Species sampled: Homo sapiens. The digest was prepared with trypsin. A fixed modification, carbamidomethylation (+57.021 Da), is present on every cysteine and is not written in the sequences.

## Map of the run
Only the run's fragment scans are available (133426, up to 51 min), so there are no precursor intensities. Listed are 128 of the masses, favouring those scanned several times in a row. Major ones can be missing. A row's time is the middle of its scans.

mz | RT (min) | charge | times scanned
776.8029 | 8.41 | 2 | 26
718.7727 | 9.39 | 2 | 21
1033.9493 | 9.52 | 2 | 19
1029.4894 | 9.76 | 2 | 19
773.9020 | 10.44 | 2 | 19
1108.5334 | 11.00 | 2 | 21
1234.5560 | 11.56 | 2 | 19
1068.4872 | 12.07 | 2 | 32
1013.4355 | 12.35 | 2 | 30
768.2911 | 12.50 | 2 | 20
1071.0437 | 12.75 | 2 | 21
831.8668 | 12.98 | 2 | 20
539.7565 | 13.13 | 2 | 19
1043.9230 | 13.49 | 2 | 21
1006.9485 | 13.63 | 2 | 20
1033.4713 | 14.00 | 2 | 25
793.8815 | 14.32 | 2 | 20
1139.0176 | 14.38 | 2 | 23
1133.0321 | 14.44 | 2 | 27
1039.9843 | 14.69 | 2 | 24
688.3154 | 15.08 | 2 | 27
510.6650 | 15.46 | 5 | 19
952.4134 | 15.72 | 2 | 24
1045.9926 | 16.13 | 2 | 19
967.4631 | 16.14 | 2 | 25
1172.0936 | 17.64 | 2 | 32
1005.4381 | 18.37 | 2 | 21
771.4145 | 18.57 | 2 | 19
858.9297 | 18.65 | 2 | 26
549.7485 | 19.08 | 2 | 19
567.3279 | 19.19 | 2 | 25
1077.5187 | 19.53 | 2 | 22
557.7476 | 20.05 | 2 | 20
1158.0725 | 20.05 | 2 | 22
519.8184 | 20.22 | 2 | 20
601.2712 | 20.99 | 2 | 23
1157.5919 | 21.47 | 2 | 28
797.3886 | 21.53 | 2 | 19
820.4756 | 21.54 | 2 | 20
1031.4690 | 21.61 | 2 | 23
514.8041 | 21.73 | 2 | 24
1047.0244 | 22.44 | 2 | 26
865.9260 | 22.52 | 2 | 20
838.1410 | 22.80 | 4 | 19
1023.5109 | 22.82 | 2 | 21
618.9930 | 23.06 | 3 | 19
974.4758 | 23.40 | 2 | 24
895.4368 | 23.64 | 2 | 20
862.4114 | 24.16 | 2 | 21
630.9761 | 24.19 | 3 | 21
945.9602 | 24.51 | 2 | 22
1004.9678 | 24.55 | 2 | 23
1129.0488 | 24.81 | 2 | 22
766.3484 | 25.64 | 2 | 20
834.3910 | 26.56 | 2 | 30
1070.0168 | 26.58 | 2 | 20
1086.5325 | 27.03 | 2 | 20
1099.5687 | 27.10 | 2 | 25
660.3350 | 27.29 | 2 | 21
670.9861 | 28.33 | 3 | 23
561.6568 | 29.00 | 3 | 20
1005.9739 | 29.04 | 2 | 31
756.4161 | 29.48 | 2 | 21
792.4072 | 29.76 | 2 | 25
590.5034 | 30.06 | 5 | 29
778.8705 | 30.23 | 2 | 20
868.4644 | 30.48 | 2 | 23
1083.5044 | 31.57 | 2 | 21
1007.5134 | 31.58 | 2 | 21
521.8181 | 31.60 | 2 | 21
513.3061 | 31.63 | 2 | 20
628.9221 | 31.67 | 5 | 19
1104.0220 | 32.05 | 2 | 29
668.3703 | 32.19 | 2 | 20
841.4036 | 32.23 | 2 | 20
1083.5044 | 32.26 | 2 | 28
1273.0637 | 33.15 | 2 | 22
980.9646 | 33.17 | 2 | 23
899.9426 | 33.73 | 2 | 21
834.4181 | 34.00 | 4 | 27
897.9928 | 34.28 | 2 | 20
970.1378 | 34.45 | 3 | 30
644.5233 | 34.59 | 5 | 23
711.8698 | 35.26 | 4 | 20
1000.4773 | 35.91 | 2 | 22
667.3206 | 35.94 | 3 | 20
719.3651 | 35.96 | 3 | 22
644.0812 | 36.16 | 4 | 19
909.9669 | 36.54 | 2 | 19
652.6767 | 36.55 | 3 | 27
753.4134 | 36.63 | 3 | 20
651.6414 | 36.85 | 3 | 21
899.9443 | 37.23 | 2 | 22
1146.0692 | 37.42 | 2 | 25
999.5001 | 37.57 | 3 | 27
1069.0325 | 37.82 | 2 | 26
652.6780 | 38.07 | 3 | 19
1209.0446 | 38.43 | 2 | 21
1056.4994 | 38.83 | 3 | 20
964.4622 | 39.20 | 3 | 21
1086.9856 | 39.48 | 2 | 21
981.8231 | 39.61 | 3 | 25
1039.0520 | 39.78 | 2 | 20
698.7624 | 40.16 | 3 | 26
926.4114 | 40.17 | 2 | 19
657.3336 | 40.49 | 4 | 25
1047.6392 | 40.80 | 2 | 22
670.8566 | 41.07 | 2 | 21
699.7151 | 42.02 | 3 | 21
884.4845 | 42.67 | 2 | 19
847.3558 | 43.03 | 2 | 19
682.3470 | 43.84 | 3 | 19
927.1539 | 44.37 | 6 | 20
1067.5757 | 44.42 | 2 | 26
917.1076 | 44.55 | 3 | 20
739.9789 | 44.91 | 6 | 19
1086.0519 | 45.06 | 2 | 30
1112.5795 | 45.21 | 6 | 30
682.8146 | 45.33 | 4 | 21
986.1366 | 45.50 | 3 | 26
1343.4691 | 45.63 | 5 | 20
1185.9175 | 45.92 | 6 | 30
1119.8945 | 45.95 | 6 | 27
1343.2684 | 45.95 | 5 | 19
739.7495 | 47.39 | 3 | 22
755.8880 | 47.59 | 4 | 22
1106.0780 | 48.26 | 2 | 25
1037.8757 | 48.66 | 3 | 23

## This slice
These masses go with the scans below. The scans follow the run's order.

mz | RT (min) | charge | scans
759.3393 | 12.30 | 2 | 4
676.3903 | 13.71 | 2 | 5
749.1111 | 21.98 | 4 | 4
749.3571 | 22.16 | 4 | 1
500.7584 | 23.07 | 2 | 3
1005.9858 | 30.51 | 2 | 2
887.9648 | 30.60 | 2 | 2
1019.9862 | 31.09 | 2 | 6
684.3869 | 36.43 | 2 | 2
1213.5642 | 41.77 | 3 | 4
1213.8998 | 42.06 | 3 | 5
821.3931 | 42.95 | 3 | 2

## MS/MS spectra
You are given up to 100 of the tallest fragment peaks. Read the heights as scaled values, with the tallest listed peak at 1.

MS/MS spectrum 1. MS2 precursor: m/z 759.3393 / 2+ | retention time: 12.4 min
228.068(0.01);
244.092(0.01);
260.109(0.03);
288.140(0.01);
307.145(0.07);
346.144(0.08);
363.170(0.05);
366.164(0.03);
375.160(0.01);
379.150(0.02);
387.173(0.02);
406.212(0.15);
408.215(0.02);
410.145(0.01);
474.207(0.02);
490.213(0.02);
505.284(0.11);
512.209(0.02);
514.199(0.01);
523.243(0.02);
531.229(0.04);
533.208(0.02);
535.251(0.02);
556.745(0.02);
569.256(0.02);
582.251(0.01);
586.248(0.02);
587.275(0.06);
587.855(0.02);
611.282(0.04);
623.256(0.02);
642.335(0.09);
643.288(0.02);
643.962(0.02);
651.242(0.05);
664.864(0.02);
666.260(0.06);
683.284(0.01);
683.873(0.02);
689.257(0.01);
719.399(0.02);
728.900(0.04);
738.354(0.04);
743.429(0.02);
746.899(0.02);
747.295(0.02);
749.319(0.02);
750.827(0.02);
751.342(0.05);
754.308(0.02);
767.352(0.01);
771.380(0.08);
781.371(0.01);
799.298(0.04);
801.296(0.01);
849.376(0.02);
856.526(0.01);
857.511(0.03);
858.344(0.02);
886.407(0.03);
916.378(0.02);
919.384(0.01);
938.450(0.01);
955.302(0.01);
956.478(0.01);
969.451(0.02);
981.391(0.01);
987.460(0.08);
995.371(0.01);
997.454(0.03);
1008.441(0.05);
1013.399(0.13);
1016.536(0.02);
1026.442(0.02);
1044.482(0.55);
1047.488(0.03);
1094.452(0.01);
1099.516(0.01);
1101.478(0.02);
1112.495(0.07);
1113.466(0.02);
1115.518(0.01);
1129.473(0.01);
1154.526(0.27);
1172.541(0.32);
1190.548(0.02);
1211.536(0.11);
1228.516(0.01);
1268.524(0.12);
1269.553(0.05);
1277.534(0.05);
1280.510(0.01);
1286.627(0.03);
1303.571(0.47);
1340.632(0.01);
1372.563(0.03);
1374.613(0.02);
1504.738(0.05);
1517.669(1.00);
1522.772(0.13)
Proposed peptide: DVMQGTDEHVVCK (confidence 99%)
Explained peaks:
260.11	internal MQ
307.15	y2
346.14	b3
406.21	y3
474.21	b4
505.28	y4
514.20	b5-NH3
531.23	b5
556.75	b10 2+
642.34	y5
643.29	y11-H2O 2+
747.30	b7
750.83	precursor-NH3 2+
771.38	y6
858.34	b8-H2O
886.41	y7
969.45	y8-H2O
987.46	y8
995.37	b9-H2O
1013.40	b9
1044.48	y9
1094.45	b10-H2O
1154.53	y10-H2O
1172.54	y10
1211.54	b11
1303.57	y11
1517.67	precursor

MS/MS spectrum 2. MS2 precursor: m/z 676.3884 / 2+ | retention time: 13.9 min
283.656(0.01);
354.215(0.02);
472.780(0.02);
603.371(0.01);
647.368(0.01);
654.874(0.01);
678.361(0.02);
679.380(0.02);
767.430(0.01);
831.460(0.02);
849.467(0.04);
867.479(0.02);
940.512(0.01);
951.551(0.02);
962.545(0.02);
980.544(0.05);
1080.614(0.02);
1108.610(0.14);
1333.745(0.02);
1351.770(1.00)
Proposed peptide: unidentified

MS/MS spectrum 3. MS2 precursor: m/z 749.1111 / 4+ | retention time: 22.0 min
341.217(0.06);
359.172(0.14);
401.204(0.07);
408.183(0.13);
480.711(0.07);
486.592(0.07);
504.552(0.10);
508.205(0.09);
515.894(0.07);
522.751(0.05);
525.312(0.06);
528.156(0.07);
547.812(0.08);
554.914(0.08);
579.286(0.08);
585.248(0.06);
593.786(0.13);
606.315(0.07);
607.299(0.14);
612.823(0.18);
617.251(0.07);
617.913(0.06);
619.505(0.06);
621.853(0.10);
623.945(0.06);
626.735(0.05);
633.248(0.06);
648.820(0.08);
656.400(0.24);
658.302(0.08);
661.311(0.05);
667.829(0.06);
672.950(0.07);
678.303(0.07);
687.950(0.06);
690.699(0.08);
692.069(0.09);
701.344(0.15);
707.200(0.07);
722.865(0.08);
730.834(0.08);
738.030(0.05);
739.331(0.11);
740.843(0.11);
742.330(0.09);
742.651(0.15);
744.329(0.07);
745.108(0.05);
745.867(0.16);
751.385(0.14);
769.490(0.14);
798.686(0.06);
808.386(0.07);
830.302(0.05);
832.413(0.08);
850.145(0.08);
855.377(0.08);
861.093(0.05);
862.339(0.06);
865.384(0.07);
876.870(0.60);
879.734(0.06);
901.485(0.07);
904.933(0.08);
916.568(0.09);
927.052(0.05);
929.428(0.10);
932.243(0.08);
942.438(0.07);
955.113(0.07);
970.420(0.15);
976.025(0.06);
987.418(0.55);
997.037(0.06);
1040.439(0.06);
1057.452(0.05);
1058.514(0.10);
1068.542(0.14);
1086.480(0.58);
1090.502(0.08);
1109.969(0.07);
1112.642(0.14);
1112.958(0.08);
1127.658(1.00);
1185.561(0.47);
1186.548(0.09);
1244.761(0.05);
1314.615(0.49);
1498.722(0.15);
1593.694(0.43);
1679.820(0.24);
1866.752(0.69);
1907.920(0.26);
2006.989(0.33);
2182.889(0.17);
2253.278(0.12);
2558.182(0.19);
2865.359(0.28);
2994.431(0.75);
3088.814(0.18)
Proposed peptide: KEEYGHNEVVEYDCNPNFIINGPKK (confidence 99%)
Explained peaks:
341.22	internal IIN
359.17	internal PNF
656.40	y6
730.83	b12-NH3 2+
739.33	b12 2+
744.33	b6
769.49	y7
876.87	b14 2+
904.93	y15 2+
916.57	y8
987.42	b8
1068.54	y18 2+
1086.48	b9
1112.96	b18 2+
1127.66	y10
1185.56	b10
1314.62	b11
1498.72	y13-H2O
1679.82	y14
1866.75	b15
1907.92	y16
2006.99	y17
2865.36	y24

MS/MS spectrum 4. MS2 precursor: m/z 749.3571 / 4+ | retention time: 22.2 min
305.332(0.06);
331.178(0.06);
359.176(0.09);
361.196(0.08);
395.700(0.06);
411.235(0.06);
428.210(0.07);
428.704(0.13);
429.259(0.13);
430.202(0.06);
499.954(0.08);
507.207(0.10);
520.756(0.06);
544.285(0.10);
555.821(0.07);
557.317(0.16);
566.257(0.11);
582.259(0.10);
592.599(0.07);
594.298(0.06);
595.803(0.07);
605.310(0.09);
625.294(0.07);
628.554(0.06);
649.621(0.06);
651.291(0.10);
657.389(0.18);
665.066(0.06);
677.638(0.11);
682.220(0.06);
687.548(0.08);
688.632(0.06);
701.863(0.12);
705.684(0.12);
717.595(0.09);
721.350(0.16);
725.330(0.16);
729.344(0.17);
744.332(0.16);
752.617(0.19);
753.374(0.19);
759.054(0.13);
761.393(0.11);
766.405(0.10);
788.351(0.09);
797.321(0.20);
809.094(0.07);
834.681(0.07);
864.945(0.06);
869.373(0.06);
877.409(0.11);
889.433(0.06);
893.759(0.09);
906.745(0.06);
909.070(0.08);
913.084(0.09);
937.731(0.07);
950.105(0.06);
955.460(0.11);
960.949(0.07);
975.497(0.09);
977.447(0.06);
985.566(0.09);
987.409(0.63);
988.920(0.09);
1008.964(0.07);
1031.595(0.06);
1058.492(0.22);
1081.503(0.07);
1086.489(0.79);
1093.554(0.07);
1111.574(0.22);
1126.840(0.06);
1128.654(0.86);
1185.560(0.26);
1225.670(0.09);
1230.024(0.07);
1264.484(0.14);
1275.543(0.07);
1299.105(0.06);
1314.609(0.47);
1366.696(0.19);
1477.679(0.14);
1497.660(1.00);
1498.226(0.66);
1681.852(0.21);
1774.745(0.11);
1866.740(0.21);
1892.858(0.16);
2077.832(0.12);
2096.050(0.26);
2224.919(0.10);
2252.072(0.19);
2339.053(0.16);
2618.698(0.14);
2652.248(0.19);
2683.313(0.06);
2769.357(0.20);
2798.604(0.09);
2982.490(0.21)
Relative to scan 3, the neutral mass is about 0.98 Da heavier. Shared peaks include that scan's b6, b8, b9, b10, b11 and b15. Shifted by that mass: scan 3's y6 to 657.39, y10 to 1128.65.
Proposed peptide: KEEYGHNEVVEYDCNPNFIIN[+0.9840]GPKK (confidence 85%)
Explained peaks:
507.21	internal VEYD
657.39	y6
701.86	y12 2+
744.33	b6
913.08	y23 3+
950.11	b24 3+
987.41	b8
1031.60	y9
1058.49	a9
1086.49	b9
1128.65	y10
1185.56	b10
1225.67	y11-NH3
1314.61	b11
1477.68	b12
1866.74	b15
2077.83	b17
2224.92	b18

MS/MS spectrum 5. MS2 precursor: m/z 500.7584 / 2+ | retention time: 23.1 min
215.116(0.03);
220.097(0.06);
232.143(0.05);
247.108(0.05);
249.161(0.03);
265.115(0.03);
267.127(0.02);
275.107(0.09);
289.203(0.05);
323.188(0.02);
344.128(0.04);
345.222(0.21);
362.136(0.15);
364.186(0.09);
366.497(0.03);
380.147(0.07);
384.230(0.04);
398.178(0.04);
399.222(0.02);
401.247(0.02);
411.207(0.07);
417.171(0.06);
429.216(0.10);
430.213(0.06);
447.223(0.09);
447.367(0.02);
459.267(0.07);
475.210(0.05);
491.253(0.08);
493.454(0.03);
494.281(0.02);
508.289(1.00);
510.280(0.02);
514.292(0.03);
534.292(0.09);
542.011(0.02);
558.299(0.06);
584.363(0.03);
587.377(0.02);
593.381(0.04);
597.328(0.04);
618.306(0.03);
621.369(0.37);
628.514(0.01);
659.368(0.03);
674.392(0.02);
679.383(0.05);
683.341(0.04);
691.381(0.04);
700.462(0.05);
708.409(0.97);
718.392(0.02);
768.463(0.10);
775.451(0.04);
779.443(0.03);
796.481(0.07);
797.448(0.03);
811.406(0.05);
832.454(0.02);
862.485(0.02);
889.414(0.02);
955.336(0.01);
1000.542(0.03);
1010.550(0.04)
Proposed peptide: EYSLYIGR (confidence 99%)
Explained peaks:
215.12	y2-NH3
232.14	y2
265.12	a2
275.11	b2-H2O
345.22	y3
362.14	b3-H2O
364.19	internal YSL
380.15	b3
475.21	b4-H2O
491.25	y4-NH3
508.29	y4
621.37	y5
691.38	y6-NH3
708.41	y6

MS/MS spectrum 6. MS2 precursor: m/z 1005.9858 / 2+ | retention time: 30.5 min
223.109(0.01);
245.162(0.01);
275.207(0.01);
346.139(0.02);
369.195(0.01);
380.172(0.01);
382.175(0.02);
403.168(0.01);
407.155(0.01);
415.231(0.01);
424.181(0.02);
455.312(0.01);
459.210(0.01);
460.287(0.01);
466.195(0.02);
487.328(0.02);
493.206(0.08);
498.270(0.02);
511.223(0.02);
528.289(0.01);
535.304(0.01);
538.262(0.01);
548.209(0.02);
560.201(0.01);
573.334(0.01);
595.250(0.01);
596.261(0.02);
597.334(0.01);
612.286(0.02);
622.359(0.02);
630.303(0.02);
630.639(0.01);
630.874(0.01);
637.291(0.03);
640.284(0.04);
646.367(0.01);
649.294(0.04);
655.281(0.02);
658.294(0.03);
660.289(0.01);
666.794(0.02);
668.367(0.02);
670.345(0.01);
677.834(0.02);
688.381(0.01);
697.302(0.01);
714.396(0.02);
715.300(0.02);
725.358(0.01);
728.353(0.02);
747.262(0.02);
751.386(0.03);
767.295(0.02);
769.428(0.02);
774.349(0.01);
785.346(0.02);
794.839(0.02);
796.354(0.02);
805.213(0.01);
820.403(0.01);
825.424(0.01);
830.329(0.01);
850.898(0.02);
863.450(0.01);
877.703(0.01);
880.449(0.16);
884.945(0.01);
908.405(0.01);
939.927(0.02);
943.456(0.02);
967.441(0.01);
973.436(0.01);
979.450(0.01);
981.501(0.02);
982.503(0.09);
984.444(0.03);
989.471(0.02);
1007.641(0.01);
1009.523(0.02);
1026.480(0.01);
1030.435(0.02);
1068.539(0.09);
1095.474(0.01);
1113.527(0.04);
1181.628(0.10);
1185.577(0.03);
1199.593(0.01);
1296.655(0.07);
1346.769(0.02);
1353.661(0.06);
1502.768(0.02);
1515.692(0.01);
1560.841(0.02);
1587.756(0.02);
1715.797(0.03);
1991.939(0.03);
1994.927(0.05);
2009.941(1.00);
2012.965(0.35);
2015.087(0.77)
Proposed peptide: unknown

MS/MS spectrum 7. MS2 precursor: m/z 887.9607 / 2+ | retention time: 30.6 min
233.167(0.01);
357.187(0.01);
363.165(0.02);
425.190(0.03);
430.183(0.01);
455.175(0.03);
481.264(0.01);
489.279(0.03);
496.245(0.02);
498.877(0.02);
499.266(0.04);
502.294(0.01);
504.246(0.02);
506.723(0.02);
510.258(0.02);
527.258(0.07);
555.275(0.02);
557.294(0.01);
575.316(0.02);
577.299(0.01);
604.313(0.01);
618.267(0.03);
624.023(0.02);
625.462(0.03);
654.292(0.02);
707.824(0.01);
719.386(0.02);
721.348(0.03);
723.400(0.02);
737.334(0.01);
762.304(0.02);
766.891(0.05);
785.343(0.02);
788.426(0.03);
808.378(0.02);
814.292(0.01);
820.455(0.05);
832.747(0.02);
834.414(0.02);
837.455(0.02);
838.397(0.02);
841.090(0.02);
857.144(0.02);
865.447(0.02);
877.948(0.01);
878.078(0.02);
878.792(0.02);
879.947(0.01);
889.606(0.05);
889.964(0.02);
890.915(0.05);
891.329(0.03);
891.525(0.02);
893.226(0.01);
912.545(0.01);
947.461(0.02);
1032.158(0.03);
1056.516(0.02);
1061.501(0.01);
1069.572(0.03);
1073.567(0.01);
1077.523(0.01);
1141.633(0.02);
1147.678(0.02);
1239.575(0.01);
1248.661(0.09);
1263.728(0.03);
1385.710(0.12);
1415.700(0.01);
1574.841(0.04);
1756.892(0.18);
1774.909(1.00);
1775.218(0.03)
Proposed peptide: ELFHPYAESLVSGIGR (confidence 90%)
Explained peaks:
489.28	y5
499.27	a4
527.26	b4
766.89	y14 2+
1248.66	y12
1385.71	y13
1774.91	precursor

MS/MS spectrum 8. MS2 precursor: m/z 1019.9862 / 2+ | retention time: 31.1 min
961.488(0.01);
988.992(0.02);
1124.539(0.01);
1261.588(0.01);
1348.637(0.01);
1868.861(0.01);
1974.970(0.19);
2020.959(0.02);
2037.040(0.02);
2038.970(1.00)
Proposed peptide: AVGSGATFSHYYYM[+15.9949]ILSR (confidence 90%)
Explained peaks:
961.49	y7
1124.54	y8
1261.59	y9
1348.64	y10
1868.86	y16
2038.97	precursor

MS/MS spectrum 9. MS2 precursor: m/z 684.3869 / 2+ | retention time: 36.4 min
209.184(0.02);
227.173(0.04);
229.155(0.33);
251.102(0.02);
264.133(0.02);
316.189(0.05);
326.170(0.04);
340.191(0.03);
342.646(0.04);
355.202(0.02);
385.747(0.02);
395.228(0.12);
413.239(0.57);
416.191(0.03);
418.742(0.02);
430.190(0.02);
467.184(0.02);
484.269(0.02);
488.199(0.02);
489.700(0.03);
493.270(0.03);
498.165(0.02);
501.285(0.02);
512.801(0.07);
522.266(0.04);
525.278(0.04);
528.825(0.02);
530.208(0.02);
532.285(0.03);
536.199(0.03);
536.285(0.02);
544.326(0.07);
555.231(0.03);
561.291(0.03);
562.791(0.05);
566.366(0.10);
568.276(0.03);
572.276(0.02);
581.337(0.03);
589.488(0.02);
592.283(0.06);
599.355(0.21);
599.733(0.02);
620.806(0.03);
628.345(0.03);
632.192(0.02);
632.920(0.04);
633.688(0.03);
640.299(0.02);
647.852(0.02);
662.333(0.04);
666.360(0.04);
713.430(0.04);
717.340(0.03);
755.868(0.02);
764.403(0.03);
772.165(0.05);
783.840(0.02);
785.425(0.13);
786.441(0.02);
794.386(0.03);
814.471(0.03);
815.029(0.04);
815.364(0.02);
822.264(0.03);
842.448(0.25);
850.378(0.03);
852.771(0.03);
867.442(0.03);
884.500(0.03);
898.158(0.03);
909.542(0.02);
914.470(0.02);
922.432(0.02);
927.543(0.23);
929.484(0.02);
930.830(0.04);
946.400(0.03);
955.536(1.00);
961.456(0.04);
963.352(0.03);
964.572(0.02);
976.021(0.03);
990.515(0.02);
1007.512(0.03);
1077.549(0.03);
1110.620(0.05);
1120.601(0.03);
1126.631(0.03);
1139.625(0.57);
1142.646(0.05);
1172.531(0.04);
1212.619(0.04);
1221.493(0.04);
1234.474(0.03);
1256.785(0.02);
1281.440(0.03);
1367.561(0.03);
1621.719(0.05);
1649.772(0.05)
Proposed peptide: RITEVWGIPSPI (confidence 99%)
Explained peaks:
229.16	y2
316.19	y3
395.23	y4-H2O
413.24	y4
581.34	b5-H2O
599.36	b5
785.43	b6
842.45	b7
927.54	a8
955.54	b8
1139.63	b10

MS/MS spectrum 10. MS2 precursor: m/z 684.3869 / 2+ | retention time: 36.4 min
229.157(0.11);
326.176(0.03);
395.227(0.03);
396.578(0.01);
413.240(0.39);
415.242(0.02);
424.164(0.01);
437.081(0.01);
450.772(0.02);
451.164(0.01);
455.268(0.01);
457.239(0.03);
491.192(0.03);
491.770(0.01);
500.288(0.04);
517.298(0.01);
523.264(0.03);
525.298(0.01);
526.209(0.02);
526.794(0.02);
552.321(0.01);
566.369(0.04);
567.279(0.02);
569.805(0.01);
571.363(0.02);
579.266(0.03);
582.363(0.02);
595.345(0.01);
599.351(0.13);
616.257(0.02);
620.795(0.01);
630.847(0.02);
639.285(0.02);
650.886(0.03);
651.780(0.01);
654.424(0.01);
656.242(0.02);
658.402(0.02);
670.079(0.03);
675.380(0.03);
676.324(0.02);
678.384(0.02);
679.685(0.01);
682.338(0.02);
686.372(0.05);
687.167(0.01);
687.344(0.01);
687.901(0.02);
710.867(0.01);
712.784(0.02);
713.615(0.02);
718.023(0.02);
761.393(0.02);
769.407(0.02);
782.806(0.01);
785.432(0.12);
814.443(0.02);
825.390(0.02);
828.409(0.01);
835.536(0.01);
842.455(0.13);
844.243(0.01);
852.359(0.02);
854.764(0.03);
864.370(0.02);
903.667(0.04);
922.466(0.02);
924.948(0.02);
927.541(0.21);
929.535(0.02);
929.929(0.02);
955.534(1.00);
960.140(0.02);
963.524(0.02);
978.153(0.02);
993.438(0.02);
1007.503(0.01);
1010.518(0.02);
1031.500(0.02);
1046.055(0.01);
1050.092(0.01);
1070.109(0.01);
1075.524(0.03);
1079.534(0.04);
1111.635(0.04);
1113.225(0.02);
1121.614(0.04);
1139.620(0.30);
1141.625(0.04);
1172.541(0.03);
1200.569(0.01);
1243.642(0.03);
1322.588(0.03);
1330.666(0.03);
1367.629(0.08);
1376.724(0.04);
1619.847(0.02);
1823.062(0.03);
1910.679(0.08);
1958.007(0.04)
Same precursor as scan 9 and at about the same time. Recurring here: scan 9's b5, b6, b7, b8, b10, y2 and y4.
Proposed peptide: RITEVWGIPSPI (confidence 99%)
Explained peaks:
229.16	y2
395.23	y4-H2O
413.24	y4
500.29	b4
526.79	b9 2+
599.35	b5
675.38	precursor-H2O 2+
785.43	b6
842.46	b7
927.54	a8
955.53	b8
1121.61	b10-H2O
1139.62	b10

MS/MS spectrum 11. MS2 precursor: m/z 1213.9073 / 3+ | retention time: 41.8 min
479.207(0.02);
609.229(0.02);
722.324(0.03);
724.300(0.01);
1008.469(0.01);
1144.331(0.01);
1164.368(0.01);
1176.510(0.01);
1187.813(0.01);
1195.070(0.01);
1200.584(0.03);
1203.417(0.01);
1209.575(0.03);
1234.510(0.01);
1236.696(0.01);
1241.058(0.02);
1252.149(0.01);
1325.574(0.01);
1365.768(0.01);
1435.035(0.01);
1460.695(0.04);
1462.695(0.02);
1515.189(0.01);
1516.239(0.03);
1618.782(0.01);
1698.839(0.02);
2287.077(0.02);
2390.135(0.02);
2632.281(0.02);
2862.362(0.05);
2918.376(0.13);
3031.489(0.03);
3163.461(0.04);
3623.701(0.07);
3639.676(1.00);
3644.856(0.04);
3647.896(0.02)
Proposed peptide: NEYAMIGNNMITCIN[+0.9840]GIWTELPM[+15.9949]CVATHQLK (confidence 45%)
Explained peaks:
609.23	b5
722.32	b6
1195.07	y20 2+
1200.58	y10
1234.51	b11-NH3
1516.24	y26 2+
2918.38	y25
3031.49	y26
3639.68	precursor

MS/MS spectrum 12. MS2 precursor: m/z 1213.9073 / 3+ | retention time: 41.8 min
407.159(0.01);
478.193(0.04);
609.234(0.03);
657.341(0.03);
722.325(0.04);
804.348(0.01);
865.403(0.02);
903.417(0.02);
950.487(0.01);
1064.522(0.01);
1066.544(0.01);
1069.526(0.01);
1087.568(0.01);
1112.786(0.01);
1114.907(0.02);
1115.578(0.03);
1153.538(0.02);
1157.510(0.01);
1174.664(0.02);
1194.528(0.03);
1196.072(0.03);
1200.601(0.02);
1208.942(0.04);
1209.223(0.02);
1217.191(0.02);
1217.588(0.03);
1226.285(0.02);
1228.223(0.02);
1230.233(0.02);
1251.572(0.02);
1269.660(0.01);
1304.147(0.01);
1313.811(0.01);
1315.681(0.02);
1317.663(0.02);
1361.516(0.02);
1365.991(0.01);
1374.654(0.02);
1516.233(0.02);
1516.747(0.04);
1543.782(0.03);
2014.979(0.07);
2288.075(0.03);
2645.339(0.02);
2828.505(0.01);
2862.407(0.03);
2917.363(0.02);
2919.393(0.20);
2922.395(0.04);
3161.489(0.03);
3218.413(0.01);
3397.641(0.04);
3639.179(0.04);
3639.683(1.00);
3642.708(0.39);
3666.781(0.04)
Proposed peptide: NEYAMIGNNMITCIN[+0.9840]GIWTELPM[+15.9949]CVATHQLK (confidence 75%) / NEYAMIGNNMITCIN[+0.9840]GIWTELP[+15.9949]MCVATHQLK (confidence 10%)
Explained peaks (best match):
407.16	b3
478.19	b4
609.23	b5
657.34	y11 2+
722.33	b6
950.49	y16 2+
1064.52	y18 2+
1200.60	y10
1251.57	b11
1516.23	y26 2+
1516.75	y26 2+ isotope
1543.78	y13
2014.98	y17
2288.08	y19
3639.68	precursor

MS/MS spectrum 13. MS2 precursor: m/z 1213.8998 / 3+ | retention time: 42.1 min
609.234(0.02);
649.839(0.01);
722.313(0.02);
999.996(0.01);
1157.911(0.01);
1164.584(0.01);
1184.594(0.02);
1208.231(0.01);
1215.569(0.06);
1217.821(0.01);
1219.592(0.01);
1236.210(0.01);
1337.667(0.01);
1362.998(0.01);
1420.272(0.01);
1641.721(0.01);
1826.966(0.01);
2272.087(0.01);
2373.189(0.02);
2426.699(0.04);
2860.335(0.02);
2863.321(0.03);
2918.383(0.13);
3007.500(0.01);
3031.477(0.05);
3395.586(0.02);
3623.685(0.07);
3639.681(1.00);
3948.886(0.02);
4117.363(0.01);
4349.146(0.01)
Proposed peptide: NEYAMIGNNM[+15.9949]ITCIN[+0.9840]GIWTELPMCVATHQLK (confidence 60%)
Explained peaks:
609.23	b5
722.31	b6
1000.00	y17 2+
1184.59	y10
1208.23	precursor-NH3 3+
1641.72	b14
2272.09	y19
2918.38	y25
3031.48	y26
3639.68	precursor

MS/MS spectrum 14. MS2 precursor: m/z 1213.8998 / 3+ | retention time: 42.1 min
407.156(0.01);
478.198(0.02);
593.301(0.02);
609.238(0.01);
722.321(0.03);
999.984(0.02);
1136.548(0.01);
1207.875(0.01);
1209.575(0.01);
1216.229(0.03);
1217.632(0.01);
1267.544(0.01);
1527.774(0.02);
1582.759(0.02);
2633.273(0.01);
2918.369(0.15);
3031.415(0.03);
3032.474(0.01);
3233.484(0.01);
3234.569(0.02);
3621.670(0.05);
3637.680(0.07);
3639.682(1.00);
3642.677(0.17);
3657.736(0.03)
Proposed peptide: NEYAMIGNNM[+15.9949]ITCIN[+0.9840]GIWTELPMCVATHQLK (confidence 80%)
Explained peaks:
407.16	b3
478.20	b4
609.24	b5
722.32	b6
999.98	y17 2+
1136.55	y19 2+
1207.88	precursor-H2O 3+
1267.54	b11
1527.77	y13
2633.27	y22
2918.37	y25
3031.42	y26
3233.48	y28
3639.68	precursor

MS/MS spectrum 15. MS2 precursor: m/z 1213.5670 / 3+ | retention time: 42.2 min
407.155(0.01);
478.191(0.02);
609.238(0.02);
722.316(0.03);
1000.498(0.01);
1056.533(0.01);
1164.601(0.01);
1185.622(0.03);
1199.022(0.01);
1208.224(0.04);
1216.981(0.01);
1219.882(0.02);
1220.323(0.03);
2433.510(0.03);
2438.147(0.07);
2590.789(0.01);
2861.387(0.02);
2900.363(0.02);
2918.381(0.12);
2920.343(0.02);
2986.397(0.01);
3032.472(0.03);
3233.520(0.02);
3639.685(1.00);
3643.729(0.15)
Proposed peptide: NEYAMIGNNMITCINGIWTELPM[+15.9949]CVATHQLK (confidence 35%) / NEYAMIGNNM[+15.9949]ITCINGIWTELPMCVATHQLK (confidence 25%)
Explained peaks (best match):
407.16	b3
478.19	b4
609.24	b5
722.32	b6
2900.36	y25-NH3

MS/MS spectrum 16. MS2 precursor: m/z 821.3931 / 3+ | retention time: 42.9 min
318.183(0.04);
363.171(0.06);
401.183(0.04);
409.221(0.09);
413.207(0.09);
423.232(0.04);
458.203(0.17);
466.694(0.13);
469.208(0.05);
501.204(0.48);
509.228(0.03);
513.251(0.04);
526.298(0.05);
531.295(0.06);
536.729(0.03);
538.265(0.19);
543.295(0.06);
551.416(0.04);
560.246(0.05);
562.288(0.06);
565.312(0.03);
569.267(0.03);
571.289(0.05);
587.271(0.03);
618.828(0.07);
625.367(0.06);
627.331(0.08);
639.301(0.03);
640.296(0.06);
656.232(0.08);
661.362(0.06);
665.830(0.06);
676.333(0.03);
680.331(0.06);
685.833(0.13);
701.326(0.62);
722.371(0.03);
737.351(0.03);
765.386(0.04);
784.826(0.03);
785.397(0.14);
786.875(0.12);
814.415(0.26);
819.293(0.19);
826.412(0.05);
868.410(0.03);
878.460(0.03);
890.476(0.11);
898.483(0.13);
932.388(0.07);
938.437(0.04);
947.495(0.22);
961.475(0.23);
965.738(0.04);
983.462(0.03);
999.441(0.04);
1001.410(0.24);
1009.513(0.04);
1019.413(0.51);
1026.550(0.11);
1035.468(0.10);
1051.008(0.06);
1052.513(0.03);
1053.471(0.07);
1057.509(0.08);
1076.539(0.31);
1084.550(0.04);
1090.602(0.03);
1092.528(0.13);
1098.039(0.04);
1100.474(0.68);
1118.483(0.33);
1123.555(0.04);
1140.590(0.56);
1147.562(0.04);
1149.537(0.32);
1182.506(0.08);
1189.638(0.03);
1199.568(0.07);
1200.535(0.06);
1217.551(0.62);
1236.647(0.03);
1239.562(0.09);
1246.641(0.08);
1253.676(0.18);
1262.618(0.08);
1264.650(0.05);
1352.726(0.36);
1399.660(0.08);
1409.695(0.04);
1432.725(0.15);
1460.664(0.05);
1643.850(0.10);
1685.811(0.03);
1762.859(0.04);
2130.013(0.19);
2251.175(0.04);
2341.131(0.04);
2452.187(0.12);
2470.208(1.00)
Proposed peptide: NYAEAK[+162.0528]DVFLGMFLYEYAR (confidence 85%)
Explained peaks:
318.18	internal FLG
409.22	y3
538.27	y4
685.83	b11 2+
701.33	y5
814.42	y6
961.48	y7
1035.47	b8-H2O
1053.47	b8
1057.51	y16 2+
1092.53	y8
1100.47	b17-NH3 2+
1149.54	y9
1200.54	b9
1262.62	y10
1409.70	y11

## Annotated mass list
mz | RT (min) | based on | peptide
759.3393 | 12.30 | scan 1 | DVMQGTDEHVVCK
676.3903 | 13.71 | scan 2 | unlabelled
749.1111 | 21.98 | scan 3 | KEEYGHNEVVEYDCNPNFIINGPKK
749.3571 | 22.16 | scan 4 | KEEYGHNEVVEYDCNPNFIIN[+0.9840]GPKK
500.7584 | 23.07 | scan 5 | EYSLYIGR
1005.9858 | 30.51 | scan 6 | unlabelled
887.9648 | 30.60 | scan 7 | ELFHPYAESLVSGIGR
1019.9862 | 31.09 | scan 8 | AVGSGATFSHYYYM[+15.9949]ILSR
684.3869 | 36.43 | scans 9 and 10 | RITEVWGIPSPI
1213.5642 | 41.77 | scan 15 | NEYAMIGNNMITCINGIWTELPM[+15.9949]CVATHQLK (only a guess)
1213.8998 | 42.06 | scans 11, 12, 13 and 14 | NEYAMIGNNM[+15.9949]ITCIN[+0.9840]GIWTELPMCVATHQLK (uncertain)
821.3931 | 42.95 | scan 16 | NYAEAK[+162.0528]DVFLGMFLYEYAR